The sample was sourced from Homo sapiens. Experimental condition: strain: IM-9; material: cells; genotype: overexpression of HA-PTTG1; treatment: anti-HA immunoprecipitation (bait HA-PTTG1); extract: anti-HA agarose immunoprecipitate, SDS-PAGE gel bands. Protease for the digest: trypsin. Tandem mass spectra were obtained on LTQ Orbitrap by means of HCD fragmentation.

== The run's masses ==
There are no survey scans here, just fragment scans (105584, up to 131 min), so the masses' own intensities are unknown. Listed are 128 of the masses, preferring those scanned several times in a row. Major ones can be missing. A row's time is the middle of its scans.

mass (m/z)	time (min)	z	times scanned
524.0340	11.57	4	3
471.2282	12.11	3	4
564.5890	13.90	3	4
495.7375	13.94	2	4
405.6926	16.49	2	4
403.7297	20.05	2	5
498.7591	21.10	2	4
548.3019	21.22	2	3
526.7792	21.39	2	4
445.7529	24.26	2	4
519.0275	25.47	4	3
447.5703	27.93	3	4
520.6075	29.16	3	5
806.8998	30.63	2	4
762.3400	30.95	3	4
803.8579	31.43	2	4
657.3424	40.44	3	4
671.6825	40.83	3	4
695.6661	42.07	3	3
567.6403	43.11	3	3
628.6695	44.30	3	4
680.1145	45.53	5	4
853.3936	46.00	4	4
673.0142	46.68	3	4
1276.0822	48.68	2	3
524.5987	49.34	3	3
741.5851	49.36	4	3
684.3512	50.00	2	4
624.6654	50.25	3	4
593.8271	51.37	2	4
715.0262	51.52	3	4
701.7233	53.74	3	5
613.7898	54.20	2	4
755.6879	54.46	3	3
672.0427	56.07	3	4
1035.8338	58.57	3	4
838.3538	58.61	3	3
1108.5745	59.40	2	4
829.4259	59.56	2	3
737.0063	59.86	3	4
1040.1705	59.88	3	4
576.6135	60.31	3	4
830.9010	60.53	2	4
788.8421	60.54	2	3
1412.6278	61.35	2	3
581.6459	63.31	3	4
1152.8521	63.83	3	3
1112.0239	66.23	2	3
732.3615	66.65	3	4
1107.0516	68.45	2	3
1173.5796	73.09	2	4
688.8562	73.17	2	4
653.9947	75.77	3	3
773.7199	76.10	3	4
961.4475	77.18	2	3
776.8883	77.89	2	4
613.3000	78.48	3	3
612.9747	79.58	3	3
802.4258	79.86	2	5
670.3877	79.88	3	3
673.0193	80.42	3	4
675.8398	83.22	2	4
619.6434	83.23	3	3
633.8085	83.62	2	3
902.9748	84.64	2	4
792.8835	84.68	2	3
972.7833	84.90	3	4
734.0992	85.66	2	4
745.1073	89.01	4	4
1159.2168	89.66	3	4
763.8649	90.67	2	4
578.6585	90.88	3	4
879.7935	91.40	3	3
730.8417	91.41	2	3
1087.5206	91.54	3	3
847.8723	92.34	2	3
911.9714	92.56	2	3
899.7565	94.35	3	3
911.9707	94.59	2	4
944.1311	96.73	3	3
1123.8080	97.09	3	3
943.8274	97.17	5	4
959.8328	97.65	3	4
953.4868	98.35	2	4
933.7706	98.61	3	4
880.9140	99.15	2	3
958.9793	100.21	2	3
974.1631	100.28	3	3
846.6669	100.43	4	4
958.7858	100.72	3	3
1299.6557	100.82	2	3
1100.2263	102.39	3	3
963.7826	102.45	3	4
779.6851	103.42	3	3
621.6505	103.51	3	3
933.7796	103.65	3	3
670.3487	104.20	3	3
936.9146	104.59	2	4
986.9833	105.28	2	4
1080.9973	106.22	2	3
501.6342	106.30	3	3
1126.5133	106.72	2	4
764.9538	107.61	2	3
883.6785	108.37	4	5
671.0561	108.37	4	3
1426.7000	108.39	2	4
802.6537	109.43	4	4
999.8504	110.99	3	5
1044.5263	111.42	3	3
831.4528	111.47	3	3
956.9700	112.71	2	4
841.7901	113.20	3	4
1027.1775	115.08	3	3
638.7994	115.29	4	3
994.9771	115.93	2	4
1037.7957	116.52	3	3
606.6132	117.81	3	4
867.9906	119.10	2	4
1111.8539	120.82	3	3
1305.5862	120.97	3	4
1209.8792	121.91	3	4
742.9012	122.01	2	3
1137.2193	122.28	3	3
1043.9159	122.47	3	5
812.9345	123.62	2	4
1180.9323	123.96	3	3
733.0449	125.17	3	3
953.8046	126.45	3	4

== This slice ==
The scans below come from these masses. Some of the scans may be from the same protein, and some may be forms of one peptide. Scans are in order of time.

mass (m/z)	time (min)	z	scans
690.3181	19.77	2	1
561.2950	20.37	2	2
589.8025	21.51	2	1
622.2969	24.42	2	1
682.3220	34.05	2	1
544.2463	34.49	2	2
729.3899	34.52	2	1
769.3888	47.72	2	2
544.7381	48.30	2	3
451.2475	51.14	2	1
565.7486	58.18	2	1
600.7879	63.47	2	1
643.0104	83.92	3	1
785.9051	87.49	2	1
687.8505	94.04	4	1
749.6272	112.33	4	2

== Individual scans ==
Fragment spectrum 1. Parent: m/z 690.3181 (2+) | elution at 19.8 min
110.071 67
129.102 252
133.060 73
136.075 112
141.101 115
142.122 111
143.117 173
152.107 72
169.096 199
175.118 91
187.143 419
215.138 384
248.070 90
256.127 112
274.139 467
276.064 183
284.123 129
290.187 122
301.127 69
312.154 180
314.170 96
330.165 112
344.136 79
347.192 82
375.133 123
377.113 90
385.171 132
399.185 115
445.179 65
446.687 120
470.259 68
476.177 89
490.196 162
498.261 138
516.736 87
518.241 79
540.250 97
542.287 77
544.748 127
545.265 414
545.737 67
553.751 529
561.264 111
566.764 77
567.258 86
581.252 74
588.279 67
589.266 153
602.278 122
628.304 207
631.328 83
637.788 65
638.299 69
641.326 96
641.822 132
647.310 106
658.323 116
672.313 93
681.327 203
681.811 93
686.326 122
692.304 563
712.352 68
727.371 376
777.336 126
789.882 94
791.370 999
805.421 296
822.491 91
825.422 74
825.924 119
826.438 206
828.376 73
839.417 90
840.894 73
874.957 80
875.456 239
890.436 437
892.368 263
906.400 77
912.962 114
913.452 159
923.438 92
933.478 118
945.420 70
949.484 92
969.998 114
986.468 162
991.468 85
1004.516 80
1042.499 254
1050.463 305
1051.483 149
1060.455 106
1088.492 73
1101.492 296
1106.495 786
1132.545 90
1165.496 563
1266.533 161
Fragment matches:
internal-PA-CO	141.101
internal-PA	169.096
a2	187.143
b2	215.138
internal-DC[Carbamidomethyl]-CO	248.070
y3-H2O	256.127
y3	274.139
internal-DC[Carbamidomethyl]	276.064
internal-DPA	284.123
b3-H2O	312.154
b3	330.165
internal-DC[Carbamidomethyl]V	375.133
internal-TDC[Carbamidomethyl]	377.113
internal-TDC[Carbamidomethyl]V	476.177
b4	490.196
y9-H2O²⁺	516.736
internal-VM[Oxidation]RD	518.241
b9-H2O²⁺	544.748
y5	545.265
b9²⁺	553.751
b5	589.266
b10²⁺	602.278
y6-CH4SO	628.304
b11²⁺	637.788
p-NH3²⁺	681.811
y6	692.304
y7-CH4SO	727.371
y7	791.370
y8-CH4SO	826.438
y8	890.436
y9-CH4SO	986.468
b8	991.468
b9-CH4SO	1042.499
y9	1050.463
b9-H2O	1088.492
y10-CH4SO	1101.492
b9	1106.495
y10	1165.496
y11	1266.533
Best hit: LTDC[Carbamidomethyl]VVM[Oxidation]RDPAS
Estimated confidence: 0.99
From: Heterogeneous nuclear ribonucleoproteins A2/B1 (HNRNPA2B1, P22626)

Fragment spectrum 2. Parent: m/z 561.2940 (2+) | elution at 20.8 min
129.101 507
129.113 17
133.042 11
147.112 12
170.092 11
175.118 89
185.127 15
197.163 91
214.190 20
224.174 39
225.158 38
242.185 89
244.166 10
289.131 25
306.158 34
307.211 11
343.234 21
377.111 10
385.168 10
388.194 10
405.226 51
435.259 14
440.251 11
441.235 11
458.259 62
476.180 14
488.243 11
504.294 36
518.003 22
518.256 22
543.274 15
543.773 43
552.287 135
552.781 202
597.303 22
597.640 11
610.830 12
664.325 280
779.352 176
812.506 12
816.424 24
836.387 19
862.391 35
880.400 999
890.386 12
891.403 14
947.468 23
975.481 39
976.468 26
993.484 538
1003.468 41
Fragment matches:
Imm-R	129.113
Imm-C(cam)	133.042
y1	175.118
a2	214.190
b2-H2O	224.174
b2-NH3	225.158
b2	242.185
y2-NH3	289.131
y2	306.158
b3	343.234
internal-TDC[Carbamidomethyl]	377.111
y3-NH3	388.194
y3	405.226
b4-H2O	440.251
b4-NH3	441.235
b4	458.259
internal-TDC[Carbamidomethyl]V	476.180
y8-H2O²⁺	488.243
y4	504.294
p-H2O²⁺	552.287
p-NH3²⁺	552.781
y5	664.325
y6	779.352
b7	816.424
y7-H2O	862.391
y7	880.400
b8	947.468
y8-H2O	975.481
y8-NH3	976.468
y8	993.484
Best hit: KLTDC[Carbamidomethyl]VVMR
Estimated confidence: 0.99
From: Heterogeneous nuclear ribonucleoproteins A2/B1 (HNRNPA2B1, P22626)

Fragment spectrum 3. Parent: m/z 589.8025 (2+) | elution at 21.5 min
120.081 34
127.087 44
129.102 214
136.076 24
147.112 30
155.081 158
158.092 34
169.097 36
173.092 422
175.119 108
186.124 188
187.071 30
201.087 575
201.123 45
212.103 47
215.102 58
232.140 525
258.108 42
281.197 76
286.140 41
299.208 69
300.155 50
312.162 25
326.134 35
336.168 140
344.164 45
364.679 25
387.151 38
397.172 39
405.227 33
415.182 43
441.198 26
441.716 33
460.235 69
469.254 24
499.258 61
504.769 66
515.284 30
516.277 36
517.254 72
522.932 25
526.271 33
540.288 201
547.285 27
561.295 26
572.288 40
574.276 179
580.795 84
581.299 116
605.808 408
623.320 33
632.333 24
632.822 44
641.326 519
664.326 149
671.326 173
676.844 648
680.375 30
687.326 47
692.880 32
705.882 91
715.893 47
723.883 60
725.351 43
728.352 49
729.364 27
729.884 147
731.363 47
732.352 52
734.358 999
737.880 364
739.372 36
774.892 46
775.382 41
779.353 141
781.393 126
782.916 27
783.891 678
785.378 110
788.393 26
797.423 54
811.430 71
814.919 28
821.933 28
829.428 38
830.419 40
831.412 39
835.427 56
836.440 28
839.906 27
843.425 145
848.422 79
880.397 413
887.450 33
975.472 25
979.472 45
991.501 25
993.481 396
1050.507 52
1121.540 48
Against scan 2, this peptide measures about 57.02 Da heavier. The peaks in common include that scan's y1, y3, y5, y6, y7 and y8. Moved by the same mass: that scan's b2 to 299.208 (b3 here), b4 to 515.284 (b5 here).
Fragment matches:
y1-NH3	158.092
b2-NH3	169.097
y1	175.119
b2	186.124
b3-H2O	281.197
b3	299.208
y3	405.227
b5	515.284
y9²⁺	561.295
p-H2O²⁺	580.795
p-H2O²⁺+i	581.299
y5	664.326
y6	779.353
y7	880.397
y8-H2O	975.472
y8	993.481
Best hit: GKLTDC[Carbamidomethyl]VVMR
Estimated confidence: 0.99
From: Heterogeneous nuclear ribonucleoproteins A2/B1 (HNRNPA2B1, P22626)

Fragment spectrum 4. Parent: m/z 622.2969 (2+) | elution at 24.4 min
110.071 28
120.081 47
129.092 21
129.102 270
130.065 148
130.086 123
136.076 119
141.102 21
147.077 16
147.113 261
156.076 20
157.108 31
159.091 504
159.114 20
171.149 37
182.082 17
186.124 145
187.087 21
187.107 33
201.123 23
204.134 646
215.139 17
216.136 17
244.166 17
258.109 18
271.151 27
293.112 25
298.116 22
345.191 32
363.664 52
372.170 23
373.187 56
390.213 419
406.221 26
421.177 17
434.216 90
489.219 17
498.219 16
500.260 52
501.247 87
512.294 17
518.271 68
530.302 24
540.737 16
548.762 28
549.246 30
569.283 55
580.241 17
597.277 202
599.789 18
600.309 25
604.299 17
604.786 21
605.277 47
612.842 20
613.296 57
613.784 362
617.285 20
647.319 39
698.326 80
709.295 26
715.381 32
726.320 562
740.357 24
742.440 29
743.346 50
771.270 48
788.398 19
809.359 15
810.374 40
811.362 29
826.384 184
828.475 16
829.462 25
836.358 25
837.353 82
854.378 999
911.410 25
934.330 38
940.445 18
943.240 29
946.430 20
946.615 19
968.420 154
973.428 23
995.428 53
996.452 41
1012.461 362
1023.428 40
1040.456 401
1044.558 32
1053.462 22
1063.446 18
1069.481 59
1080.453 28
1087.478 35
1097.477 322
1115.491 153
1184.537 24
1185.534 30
Fragment matches:
y1-H2O	129.102
y1-NH3	130.086
Imm-Y	136.076
y1	147.113
Imm-W	159.091
y2-H2O	186.124
y2-NH3	187.107
y2	204.134
internal-EQ	258.109
b2	271.151
internal-YE	293.112
b5²⁺	363.664
y3-NH3	373.187
y3	390.213
a3	406.221
b3	434.216
y4-H2O	500.260
y4-NH3	501.247
y4	518.271
b8²⁺	549.246
a4	569.283
b4	597.277
p-H2O²⁺	613.296
p-NH3²⁺	613.784
y5	647.319
a5	698.326
b5-NH3	709.295
b5	726.320
y6	810.374
a6	826.384
b6-NH3	837.353
b6	854.378
a7	1012.461
b7-NH3	1023.428
b7	1040.456
y8-H2O	1069.481
b8-NH3	1080.453
y8	1087.478
b8	1097.477
Best hit: RNYYEQWGK
Estimated confidence: 0.99
From: Heterogeneous nuclear ribonucleoproteins A2/B1 (HNRNPA2B1, P22626)

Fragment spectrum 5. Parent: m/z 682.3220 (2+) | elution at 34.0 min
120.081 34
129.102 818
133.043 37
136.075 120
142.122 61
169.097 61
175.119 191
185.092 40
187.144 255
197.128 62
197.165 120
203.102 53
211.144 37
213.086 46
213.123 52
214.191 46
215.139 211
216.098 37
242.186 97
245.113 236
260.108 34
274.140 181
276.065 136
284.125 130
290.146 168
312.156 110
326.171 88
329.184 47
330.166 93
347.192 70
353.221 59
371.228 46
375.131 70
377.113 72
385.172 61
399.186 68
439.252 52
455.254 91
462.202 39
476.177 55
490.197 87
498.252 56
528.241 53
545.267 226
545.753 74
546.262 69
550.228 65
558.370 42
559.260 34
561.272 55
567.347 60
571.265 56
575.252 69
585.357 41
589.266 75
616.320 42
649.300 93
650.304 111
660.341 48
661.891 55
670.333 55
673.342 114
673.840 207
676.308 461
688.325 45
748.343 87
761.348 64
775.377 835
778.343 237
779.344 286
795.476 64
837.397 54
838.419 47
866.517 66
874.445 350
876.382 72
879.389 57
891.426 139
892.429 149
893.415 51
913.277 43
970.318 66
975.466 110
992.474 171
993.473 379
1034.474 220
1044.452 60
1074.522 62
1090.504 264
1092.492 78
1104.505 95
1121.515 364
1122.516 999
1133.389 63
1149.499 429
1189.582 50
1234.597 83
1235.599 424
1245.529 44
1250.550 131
Against scan 1, the neutral mass is about 15.99 Da lighter. Shared peaks include that scan's b2, b3, b4, b5, y3 and y5. Shifted by that mass, divided by the ion's charge: that scan's b8 to 975.466, b9 to 1090.504, b9²⁺ to 545.753, y6 to 676.308, y7 to 775.377.
Fragment matches:
Imm-C(cam)	133.043
a2	187.144
b2-H2O	197.128
b2	215.139
y3	274.140
internal-DPA	284.125
b3-H2O	312.156
b3	330.166
internal-DC[Carbamidomethyl]V	375.131
internal-TDC[Carbamidomethyl]	377.113
a4	462.202
internal-TDC[Carbamidomethyl]V	476.177
b4	490.197
y5-NH3	528.241
y5	545.267
b9²⁺	545.753
a5	561.272
y10²⁺	575.252
b5	589.266
y6	676.308
y7	775.377
y8	874.445
b8	975.466
y9	1034.474
b9	1090.504
y10	1149.499
y11	1250.550
Best hit: LTDC[Carbamidomethyl]VVMRDPAS
Estimated confidence: 0.99
From: Heterogeneous nuclear ribonucleoproteins A2/B1 (HNRNPA2B1, P22626)

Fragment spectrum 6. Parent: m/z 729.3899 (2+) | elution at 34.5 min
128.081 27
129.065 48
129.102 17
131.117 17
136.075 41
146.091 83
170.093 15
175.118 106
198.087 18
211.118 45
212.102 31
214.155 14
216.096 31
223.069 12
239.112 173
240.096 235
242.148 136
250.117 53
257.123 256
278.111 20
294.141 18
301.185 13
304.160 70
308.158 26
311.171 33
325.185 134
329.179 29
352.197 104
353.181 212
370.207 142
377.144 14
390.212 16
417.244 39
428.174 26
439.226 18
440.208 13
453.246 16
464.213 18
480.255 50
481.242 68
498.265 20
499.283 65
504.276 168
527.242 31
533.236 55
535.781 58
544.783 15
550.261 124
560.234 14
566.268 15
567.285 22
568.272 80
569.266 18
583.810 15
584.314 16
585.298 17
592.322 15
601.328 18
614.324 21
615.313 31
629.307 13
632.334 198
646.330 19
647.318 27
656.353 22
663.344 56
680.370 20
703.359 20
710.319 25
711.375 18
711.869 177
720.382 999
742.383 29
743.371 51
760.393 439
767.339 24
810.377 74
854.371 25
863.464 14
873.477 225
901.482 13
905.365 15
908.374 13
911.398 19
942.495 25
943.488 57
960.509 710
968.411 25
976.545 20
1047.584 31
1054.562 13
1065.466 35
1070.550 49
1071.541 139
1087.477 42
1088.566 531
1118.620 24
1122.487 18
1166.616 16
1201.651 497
Fragment matches:
y1	175.118
internal-QS-H2O	198.087
internal-QI-CO	214.155
internal-QS	216.096
b2-H2O	239.112
b2-NH3	240.096
internal-QI	242.148
b2	257.123
y2	304.160
internal-IQS-H2O	311.171
internal-IQS	329.179
b3-H2O	352.197
b3-NH3	353.181
b3	370.207
y3	417.244
b4-H2O	480.255
b4-NH3	481.242
b4	498.265
y4	504.276
y9-H2O²⁺	535.781
y9²⁺	544.783
b5-H2O	567.285
b5-NH3	568.272
b5	585.298
y10-H2O²⁺	592.322
y10²⁺	601.328
y5-H2O	614.324
y5-NH3	615.313
y5	632.334
y11-H2O²⁺	656.353
b6-H2O	680.370
p-H2O²⁺	720.382
y6-H2O	742.383
y6-NH3	743.371
y6	760.393
y7	873.477
y8-H2O	942.495
y8-NH3	943.488
y8	960.509
y9-H2O	1070.550
y9-NH3	1071.541
y9	1088.566
y10	1201.651
Best hit: QQIQSIQQSIER
Estimated confidence: 0.99
From: NHP2-like protein 1 (SNU13, P55769)

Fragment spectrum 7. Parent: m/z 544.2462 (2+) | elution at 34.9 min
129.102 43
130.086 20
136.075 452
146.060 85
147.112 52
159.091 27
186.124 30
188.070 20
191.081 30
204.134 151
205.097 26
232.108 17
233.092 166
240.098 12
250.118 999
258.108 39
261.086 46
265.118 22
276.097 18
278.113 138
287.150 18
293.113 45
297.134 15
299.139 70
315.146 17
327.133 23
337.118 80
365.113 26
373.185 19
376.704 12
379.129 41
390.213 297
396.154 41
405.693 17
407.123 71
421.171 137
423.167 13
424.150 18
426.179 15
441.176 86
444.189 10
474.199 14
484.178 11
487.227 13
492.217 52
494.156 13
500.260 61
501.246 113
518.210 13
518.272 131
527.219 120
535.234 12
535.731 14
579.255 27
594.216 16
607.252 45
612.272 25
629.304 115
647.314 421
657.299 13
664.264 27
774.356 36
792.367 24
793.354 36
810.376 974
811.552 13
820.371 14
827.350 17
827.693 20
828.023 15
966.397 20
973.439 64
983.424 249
Compared with scan 4, this peptide measures about 156.10 Da lighter. The peaks in common include that scan's y1, y2, y3, y4, y5 and y6. Moved by the same mass: scan 4's b3 to 278.113 (b2 here), b4 to 441.176 (b3 here).
Fragment matches:
y1-H2O	129.102
y1-NH3	130.086
Imm-Y	136.075
y1	147.112
Imm-W	159.091
y2-H2O	186.124
y2	204.134
internal-EQ-H2O	240.098
a2	250.118
internal-EQ	258.108
b2-NH3	261.086
internal-YE-CO	265.118
b2	278.113
internal-QW-CO	287.150
internal-YE	293.113
internal-YY-CO	299.139
internal-QW	315.146
internal-YY	327.133
y3-NH3	373.185
y3	390.213
y6²⁺	405.693
internal-YEQ	421.171
b3-H2O	423.167
b3-NH3	424.150
internal-EQW-H2O	426.179
b3	441.176
internal-EQW	444.189
y7²⁺	487.227
y4-H2O	500.260
y4-NH3	501.246
y4	518.272
p-NH3²⁺	535.731
internal-YEQW	607.252
y5-H2O	629.304
y5	647.314
y6-H2O	792.367
y6-NH3	793.354
y6	810.376
y7	973.439
Best hit: NYYEQWGK
Estimated confidence: 0.99
From: Heterogeneous nuclear ribonucleoproteins A2/B1 (HNRNPA2B1, P22626)

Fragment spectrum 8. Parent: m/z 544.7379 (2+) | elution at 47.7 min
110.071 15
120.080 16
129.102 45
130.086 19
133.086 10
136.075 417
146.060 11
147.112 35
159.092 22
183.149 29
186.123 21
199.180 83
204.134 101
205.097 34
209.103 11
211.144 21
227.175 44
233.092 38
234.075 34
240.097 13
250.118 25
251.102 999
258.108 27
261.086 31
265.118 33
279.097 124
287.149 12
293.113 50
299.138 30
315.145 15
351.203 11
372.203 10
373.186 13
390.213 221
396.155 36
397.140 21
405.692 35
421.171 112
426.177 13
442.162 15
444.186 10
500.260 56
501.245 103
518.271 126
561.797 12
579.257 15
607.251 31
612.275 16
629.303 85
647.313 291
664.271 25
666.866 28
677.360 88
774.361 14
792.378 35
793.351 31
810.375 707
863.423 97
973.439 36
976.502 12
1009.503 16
Relative to scan 7, the neutral mass is about 0.98 Da heavier. Recurring here: that scan's y1, y2, y3, y4, y5, y6, y6²⁺ and y7. Shifted by that mass: scan 7's b2 to 279.097, b3 to 442.162.
Fragment matches:
y1-H2O	129.102
y1-NH3	130.086
Imm-Y	136.075
y1	147.112
Imm-W	159.092
y2-H2O	186.123
y2	204.134
internal-EQ-H2O	240.097
a2	251.102
internal-EQ	258.108
b2-H2O	261.086
internal-YE-CO	265.118
b2	279.097
internal-QW-CO	287.149
internal-YE	293.113
internal-QW	315.145
y3-H2O	372.203
y3-NH3	373.186
y3	390.213
y6²⁺	405.692
internal-YEQ	421.171
internal-EQW-H2O	426.177
b3	442.162
internal-EQW	444.186
y4-H2O	500.260
y4-NH3	501.245
y4	518.271
internal-YEQW	607.251
y5-H2O	629.303
y5	647.313
y6-NH3	793.351
y6	810.375
y7	973.439
Best hit: N[Deamidated]YYEQWGK
Estimated confidence: 0.99
From: Heterogeneous nuclear ribonucleoproteins A2/B1 (HNRNPA2B1, P22626)

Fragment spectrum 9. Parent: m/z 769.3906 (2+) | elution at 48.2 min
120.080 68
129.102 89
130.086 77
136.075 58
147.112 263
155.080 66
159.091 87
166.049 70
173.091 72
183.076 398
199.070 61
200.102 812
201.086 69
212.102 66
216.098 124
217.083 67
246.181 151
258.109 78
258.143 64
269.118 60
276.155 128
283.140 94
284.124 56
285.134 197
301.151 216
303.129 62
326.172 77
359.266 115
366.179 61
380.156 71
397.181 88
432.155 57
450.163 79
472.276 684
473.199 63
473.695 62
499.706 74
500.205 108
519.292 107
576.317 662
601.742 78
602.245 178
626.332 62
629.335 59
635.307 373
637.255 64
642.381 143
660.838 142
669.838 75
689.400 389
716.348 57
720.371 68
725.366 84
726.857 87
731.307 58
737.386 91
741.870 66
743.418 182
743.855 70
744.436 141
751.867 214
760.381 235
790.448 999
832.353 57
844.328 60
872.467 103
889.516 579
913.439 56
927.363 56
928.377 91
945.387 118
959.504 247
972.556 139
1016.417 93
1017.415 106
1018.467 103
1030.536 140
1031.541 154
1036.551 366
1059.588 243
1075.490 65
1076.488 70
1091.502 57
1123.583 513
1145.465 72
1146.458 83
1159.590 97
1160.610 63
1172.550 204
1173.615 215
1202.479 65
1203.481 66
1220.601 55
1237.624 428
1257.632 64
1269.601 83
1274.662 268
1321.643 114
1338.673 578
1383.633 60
Fragment matches:
y1-H2O	129.102
y1-NH3	130.086
y1	147.112
b2-NH3	183.076
b2	200.102
internal-TN	216.098
y2	246.181
b3-H2O	283.140
b3-NH3	284.124
b3	301.151
internal-TNS	303.129
y3	359.266
b4-H2O	397.181
internal-TNSM[Oxidation]	450.163
y4	519.292
y5	576.317
y12-H2O²⁺	660.838
y12²⁺	669.838
y6	689.400
b7-NH3	731.307
p-CH4SO²⁺	737.386
p-H2O²⁺	760.381
y7	790.448
b8-NH3	832.353
y8	889.516
y9-CH4SO	972.556
y9	1036.551
y10-CH4SO	1059.588
y10	1123.583
y11-NH3	1220.601
y11	1237.624
y12-NH3	1321.643
y12	1338.673
Best hit: AQTNSM[Oxidation]VTLGC[Carbamidomethyl]LVK
Estimated confidence: 0.99

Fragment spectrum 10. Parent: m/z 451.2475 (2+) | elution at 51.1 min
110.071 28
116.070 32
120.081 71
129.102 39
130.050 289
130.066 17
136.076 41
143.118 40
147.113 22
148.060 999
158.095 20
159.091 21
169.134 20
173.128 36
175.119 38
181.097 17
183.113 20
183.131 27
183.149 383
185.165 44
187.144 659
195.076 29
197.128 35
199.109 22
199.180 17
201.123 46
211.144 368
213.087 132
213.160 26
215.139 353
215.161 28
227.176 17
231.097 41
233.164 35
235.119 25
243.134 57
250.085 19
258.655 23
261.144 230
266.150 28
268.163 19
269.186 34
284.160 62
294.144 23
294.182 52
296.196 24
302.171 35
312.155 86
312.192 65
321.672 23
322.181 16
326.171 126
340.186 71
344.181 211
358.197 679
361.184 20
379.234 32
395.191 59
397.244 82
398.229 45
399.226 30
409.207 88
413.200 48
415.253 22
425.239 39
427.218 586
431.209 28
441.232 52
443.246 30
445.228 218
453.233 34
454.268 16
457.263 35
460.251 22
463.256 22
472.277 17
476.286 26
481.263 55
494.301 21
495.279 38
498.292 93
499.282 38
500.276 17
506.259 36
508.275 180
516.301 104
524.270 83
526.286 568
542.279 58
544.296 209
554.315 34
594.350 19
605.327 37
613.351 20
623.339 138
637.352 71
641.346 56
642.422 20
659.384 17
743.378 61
Fragment matches:
y1-H2O	130.050
y1	148.060
internal-TV-CO	173.128
internal-TV-H2O	183.113
internal-PL-CO	183.149
a2	187.144
b2-H2O	197.128
internal-TV	201.123
internal-PL	211.144
internal-ET-H2O	213.087
b2	215.139
internal-ET	231.097
y2-H2O	243.134
y2	261.144
b3-H2O	326.171
y3-H2O	340.186
b3	344.181
y3	358.197
b4-H2O	427.218
internal-LETV	443.246
b4	445.228
y4	457.263
a5	516.301
b5-H2O	526.286
b5	544.296
a6	613.351
b6-H2O	623.339
b6	641.346
Best hit: TLETVPLE
Estimated confidence: 0.99
From: Heterogeneous nuclear ribonucleoproteins A2/B1 (HNRNPA2B1, P22626)

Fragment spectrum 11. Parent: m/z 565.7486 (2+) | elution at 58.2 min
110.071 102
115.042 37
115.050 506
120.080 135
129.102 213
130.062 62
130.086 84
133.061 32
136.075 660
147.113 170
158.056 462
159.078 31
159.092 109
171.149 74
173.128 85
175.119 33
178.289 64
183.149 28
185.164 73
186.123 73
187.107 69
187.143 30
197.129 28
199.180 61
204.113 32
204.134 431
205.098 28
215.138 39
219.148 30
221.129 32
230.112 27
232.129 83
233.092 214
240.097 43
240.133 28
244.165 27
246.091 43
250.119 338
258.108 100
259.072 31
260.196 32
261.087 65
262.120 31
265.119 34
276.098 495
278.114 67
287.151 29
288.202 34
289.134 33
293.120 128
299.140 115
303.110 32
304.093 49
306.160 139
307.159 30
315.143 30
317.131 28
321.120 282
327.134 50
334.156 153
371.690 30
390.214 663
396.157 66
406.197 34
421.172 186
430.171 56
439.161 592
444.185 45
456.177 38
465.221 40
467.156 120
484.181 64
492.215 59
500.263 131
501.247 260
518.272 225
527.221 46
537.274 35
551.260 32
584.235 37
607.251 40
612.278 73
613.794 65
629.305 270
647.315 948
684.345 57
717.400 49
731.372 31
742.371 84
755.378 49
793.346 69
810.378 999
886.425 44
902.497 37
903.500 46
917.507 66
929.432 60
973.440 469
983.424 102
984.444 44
Relative to scan 7, the neutral mass is about 43.00 Da heavier. The peaks in common include that scan's y1, y2, y3, y4, y5, y6 and y7. Shifted by that mass: that scan's b2 to 321.120, b3 to 484.181.
Fragment matches:
y1-H2O	129.102
a1	130.062
y1-NH3	130.086
Imm-Y	136.075
y1	147.113
b1	158.056
Imm-W	159.092
y2-H2O	186.123
y2-NH3	187.107
y2	204.134
internal-EQ-CO	230.112
internal-EQ-H2O	240.097
internal-EQ	258.108
internal-QW-CO	287.151
internal-YY-CO	299.140
b2-H2O	303.110
b2-NH3	304.093
internal-QW	315.143
b2	321.120
internal-YY	327.134
y3	390.214
internal-YEQ	421.172
internal-EQW	444.185
internal-YYE	456.177
b3-NH3	467.156
b3	484.181
y4-H2O	500.263
y4-NH3	501.247
y4	518.272
internal-YYEQ	584.235
internal-YEQW	607.251
y5-H2O	629.305
y5	647.315
y6-NH3	793.346
y6	810.378
y7	973.440
Best hit: [Carbamyl]-NYYEQWGK
Estimated confidence: 0.85
From: Heterogeneous nuclear ribonucleoproteins A2/B1 (HNRNPA2B1, P22626)

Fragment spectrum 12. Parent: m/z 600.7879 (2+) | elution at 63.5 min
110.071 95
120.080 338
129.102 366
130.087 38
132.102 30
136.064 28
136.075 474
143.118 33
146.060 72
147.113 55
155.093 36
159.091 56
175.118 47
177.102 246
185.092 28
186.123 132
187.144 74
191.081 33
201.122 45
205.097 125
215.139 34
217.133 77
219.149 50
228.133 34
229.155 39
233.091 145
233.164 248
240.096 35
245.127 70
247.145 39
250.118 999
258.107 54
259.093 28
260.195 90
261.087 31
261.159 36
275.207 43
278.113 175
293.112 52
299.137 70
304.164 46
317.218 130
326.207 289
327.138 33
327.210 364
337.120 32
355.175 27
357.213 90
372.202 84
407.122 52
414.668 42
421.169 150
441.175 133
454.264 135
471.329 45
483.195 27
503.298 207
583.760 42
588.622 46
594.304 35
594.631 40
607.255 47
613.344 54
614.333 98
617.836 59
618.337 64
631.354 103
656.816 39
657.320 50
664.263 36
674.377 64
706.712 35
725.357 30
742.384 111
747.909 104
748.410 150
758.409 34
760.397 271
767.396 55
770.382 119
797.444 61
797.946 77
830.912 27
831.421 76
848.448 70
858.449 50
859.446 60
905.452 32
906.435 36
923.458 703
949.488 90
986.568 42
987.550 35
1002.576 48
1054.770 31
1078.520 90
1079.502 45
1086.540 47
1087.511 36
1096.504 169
Compared with scan 7, the neutral mass is about 113.08 Da heavier. The peaks in common include scan 7's b2 and b3. Moved by the same mass: scan 7's y1 to 260.195 (y2 here), y2 to 317.218 (y3 here), y3 to 503.298 (y4 here), y4 to 631.354 (y5 here), y5 to 760.397 (y6 here).
Fragment matches:
y1	132.102
Imm-Y	136.075
Imm-W	159.091
a2	250.118
y2	260.195
b2-NH3	261.087
b2	278.113
y3	317.218
internal-WGK	372.202
internal-YEQ	421.169
b3	441.175
y4	503.298
y5-NH3	614.333
y5	631.354
y6-H2O	742.384
y6	760.397
y7-H2O	905.452
y7-NH3	906.435
y7	923.458
Best hit: NYYEQWGKL
Estimated confidence: 0.99
From: Heterogeneous nuclear ribonucleoproteins A2/B1 (HNRNPA2B1, P22626)

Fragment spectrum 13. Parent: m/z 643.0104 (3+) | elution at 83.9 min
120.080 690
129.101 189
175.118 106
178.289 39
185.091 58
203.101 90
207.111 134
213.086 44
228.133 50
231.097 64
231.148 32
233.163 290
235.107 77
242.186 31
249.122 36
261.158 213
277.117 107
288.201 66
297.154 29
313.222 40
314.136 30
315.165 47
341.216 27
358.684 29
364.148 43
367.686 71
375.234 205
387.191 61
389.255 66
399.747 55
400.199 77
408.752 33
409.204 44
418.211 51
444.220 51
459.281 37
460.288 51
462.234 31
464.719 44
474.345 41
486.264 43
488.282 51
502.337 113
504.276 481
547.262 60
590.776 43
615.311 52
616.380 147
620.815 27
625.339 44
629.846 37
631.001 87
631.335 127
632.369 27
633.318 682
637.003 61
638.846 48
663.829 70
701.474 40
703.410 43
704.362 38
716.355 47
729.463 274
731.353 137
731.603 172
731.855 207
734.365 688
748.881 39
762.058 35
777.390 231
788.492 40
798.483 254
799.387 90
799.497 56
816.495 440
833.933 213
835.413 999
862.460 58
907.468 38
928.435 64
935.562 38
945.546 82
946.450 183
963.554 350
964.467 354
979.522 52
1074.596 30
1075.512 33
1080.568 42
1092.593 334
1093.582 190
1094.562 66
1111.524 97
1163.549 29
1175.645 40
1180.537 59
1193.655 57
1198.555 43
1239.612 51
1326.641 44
Fragment matches:
Imm-F	120.080
y1	175.118
internal-TT-H2O	185.091
internal-TT	203.101
internal-SF-CO	207.111
internal-ET-H2O	213.086
internal-IGG	228.133
internal-ET	231.097
internal-LF-CO	233.163
internal-SF	235.107
b2	242.186
internal-FE-CO	249.122
internal-LF	261.158
internal-FE	277.117
y2	288.201
internal-GGLS	315.165
internal-IGGL	341.216
y6-H2O²⁺	358.684
internal-SFE	364.148
y6²⁺	367.686
y3	375.234
b3	389.255
b8-H2O²⁺	399.747
b8²⁺	408.752
y7-H2O²⁺	409.204
y7²⁺	418.211
a4	474.345
y4-H2O	486.264
b4	502.337
y4	504.276
y9-H2O²⁺	547.262
y10-H2O²⁺	590.776
y5-H2O	615.311
b6	616.380
y5	633.318
p-H2O³⁺	637.003
b12-H2O²⁺	638.846
a7	701.474
y6-H2O	716.355
b7	729.463
y6	734.365
b8-H2O	798.483
b8	816.495
y7	835.413
b9-H2O	945.546
y8-H2O	946.450
b10-H2O	1074.596
y9	1111.524
b11-H2O	1175.645
y10-H2O	1180.537
b11	1193.655
y10	1198.555
Best hit: KLFIGGLSFETTEESLR
Estimated confidence: 0.99
From: Heterogeneous nuclear ribonucleoproteins A2/B1 (HNRNPA2B1, P22626)

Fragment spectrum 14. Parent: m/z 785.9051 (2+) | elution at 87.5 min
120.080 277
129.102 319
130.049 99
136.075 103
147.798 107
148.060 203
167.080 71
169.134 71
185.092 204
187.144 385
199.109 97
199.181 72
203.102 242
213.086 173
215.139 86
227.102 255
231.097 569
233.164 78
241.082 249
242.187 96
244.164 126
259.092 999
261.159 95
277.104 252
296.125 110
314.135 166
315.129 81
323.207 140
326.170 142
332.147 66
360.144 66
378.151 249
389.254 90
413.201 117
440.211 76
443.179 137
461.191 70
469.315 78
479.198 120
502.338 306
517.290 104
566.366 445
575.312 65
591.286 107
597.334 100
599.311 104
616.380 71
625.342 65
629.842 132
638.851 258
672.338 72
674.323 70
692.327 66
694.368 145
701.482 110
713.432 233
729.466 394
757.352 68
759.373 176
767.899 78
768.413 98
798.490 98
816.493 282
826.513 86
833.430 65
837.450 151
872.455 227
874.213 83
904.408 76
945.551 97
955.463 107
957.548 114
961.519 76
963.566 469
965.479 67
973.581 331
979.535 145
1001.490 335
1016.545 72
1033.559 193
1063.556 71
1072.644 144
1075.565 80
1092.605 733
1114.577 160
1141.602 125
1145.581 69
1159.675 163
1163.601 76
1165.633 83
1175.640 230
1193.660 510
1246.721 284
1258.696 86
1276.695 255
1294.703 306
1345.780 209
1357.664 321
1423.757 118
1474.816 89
Relative to scan 13, the neutral mass is about 356.21 Da lighter. The peaks in common include that scan's b2, b3, b4, b6, b7, b8 and b11. Moved by the same mass: scan 13's y4 to 148.060 (y1 here), y5 to 277.104 (y2 here), y6 to 378.151 (y3 here), y7 to 479.198 (y4 here).
Fragment matches:
Imm-F	120.080
y1-H2O	130.049
y1	148.060
b2	242.187
y2-H2O	259.092
y2	277.104
internal-ETT-H2O	314.135
internal-ETT	332.147
y3-H2O	360.144
y3	378.151
b3	389.254
y4-H2O	461.191
y4	479.198
b4	502.338
b11²⁺	597.334
b6	616.380
b12-H2O²⁺	638.851
b7	729.466
b8-H2O	798.490
b8	816.493
b9-H2O	945.551
b9	963.566
b10	1092.605
b11-H2O	1175.640
b11	1193.660
b12-H2O	1276.695
b12	1294.703
b13	1423.757
Best hit: KLFIGGLSFETTEE
Estimated confidence: 0.99
From: Heterogeneous nuclear ribonucleoproteins A2/B1 (HNRNPA2B1, P22626)

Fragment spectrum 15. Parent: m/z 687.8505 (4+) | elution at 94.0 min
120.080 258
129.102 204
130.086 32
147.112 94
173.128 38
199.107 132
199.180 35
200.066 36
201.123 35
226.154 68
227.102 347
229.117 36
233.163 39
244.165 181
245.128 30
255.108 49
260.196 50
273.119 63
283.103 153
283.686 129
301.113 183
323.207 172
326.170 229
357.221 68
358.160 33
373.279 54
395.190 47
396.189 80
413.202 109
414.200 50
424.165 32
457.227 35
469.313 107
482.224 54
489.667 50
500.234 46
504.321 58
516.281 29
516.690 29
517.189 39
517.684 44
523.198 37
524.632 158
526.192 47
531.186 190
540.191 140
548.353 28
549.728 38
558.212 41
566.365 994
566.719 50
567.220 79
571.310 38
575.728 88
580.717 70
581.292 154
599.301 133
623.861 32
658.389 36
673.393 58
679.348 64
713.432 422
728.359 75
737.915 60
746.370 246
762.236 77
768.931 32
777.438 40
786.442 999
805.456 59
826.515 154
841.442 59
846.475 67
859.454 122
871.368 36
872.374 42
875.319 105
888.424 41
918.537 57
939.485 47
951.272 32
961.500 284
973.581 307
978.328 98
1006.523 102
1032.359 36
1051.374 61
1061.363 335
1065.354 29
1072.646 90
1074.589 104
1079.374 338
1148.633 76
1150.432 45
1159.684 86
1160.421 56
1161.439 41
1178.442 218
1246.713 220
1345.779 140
Fragment matches:
Imm-F	120.080
y1-H2O	129.102
y1-NH3	130.086
y1	147.112
y2-H2O	226.154
y2	244.165
y5²⁺	283.686
internal-PPK	323.207
y6²⁺	357.221
y4	469.313
y5	566.365
y6	713.432
y7	826.515
y8	973.581
y9	1072.646
y10	1159.684
Best hit: C[Carbamidomethyl]VEC[Carbamidomethyl]PPC[Carbamidomethyl]PAPPVAGPSVFLFPPKPK
Estimated confidence: 0.90
From: Immunoglobulin heavy constant gamma 2 (IGHG2, P01859)

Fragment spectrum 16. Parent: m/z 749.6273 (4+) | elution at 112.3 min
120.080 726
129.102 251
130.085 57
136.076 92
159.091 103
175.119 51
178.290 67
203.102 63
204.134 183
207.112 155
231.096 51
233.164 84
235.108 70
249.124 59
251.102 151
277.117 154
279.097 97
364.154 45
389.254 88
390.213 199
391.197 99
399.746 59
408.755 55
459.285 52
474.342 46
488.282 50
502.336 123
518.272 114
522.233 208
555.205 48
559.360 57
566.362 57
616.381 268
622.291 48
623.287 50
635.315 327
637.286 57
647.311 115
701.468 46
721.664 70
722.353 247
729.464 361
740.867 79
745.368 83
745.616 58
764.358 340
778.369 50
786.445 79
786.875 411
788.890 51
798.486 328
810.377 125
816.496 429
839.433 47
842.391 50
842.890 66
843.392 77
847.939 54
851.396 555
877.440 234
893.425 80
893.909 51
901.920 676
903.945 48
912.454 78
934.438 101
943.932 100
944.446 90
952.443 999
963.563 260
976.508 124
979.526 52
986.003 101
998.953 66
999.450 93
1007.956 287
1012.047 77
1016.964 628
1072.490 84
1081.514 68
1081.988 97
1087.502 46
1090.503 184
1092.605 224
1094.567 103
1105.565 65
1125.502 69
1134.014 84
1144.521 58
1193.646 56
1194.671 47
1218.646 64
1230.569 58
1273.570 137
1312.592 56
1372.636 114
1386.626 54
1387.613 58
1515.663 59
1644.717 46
Relative to scan 13, this peptide measures about 1068.47 Da heavier. Recurring here: that scan's b3, b4, b6, b7, b8, b8²⁺ and b11. Moved by the same mass, divided by the ion's charge: scan 13's y6²⁺ to 901.920 (y14²⁺ here), y7²⁺ to 952.443 (y15²⁺ here).
Fragment matches:
Imm-F	120.080
y1-H2O	129.102
y1-NH3	130.085
Imm-Y	136.076
Imm-W	159.091
internal-TT	203.102
y2	204.134
internal-SF-CO	207.112
internal-ET	231.096
internal-SF	235.108
internal-FE-CO	249.124
internal-FE	277.117
b3	389.254
y3	390.213
b8-H2O²⁺	399.746
b8²⁺	408.755
a4	474.342
b4	502.336
y4	518.272
b5	559.360
b6	616.381
y9²⁺	622.291
y5	647.311
a7	701.468
y11²⁺	722.353
b7	729.464
p-NH3⁴⁺	745.368
p-NH3⁴⁺+i	745.616
y12²⁺	786.875
b8-H2O	798.486
y6	810.377
b8	816.496
y13-H2O²⁺	842.391
y13-NH3²⁺	842.890
y13-NH3²⁺+i	843.392
y13²⁺	851.396
y14²⁺	901.920
y15-NH3²⁺	943.932
y15²⁺	952.443
b9	963.563
y16-H2O²⁺	1007.956
y16²⁺	1016.964
y17-NH3²⁺	1081.988
y17²⁺	1090.503
b10	1092.605
y18-NH3²⁺	1125.502
y18²⁺	1134.014
b11	1193.646
Best hit: KLFIGGLSFETTEESLRNYYEQWGK
Estimated confidence: 0.99
From: Heterogeneous nuclear ribonucleoproteins A2/B1 (HNRNPA2B1, P22626)
Probable co-eluting peptide: DYFEQYGKIEVIEIMTDR [z=3] - y1 175.119, b2 279.097, y4 522.233, b4 555.205, y5 635.315, y6 764.358, y7 877.440, y8 976.508, y10 1218.646, b10 1273.570, b11 1372.636

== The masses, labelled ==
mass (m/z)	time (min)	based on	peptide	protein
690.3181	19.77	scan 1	LTDC[Carbamidomethyl]VVM[Oxidation]RDPAS	HNRNPA2B1
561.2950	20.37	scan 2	KLTDC[Carbamidomethyl]VVMR	HNRNPA2B1
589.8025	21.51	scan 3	GKLTDC[Carbamidomethyl]VVMR	HNRNPA2B1
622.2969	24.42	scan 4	RNYYEQWGK	HNRNPA2B1
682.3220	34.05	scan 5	LTDC[Carbamidomethyl]VVMRDPAS	HNRNPA2B1
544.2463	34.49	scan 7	NYYEQWGK	HNRNPA2B1
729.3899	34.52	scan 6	QQIQSIQQSIER	SNU13
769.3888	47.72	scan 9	AQTNSM[Oxidation]VTLGC[Carbamidomethyl]LVK	-
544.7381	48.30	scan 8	N[Deamidated]YYEQWGK	HNRNPA2B1
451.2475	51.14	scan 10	TLETVPLE	HNRNPA2B1
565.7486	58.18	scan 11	[Carbamyl]-NYYEQWGK	HNRNPA2B1
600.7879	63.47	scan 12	NYYEQWGKL	HNRNPA2B1
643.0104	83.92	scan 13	KLFIGGLSFETTEESLR	HNRNPA2B1
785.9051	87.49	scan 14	KLFIGGLSFETTEE	HNRNPA2B1
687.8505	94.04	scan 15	C[Carbamidomethyl]VEC[Carbamidomethyl]PPC[Carbamidomethyl]PAPPVAGPSVFLFPPKPK	IGHG2
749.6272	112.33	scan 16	KLFIGGLSFETTEESLRNYYEQWGK	HNRNPA2B1

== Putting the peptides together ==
- Scans 1, 2, 3, 4, 5, 7, 8, 10, 11, 12, 13, 14 and 16: 10 peptides of Heterogeneous nuclear ribonucleoproteins A2/B1 (HNRNPA2B1, P22626). These scans cover residues 4-11 and 22-58 of its 353 residues.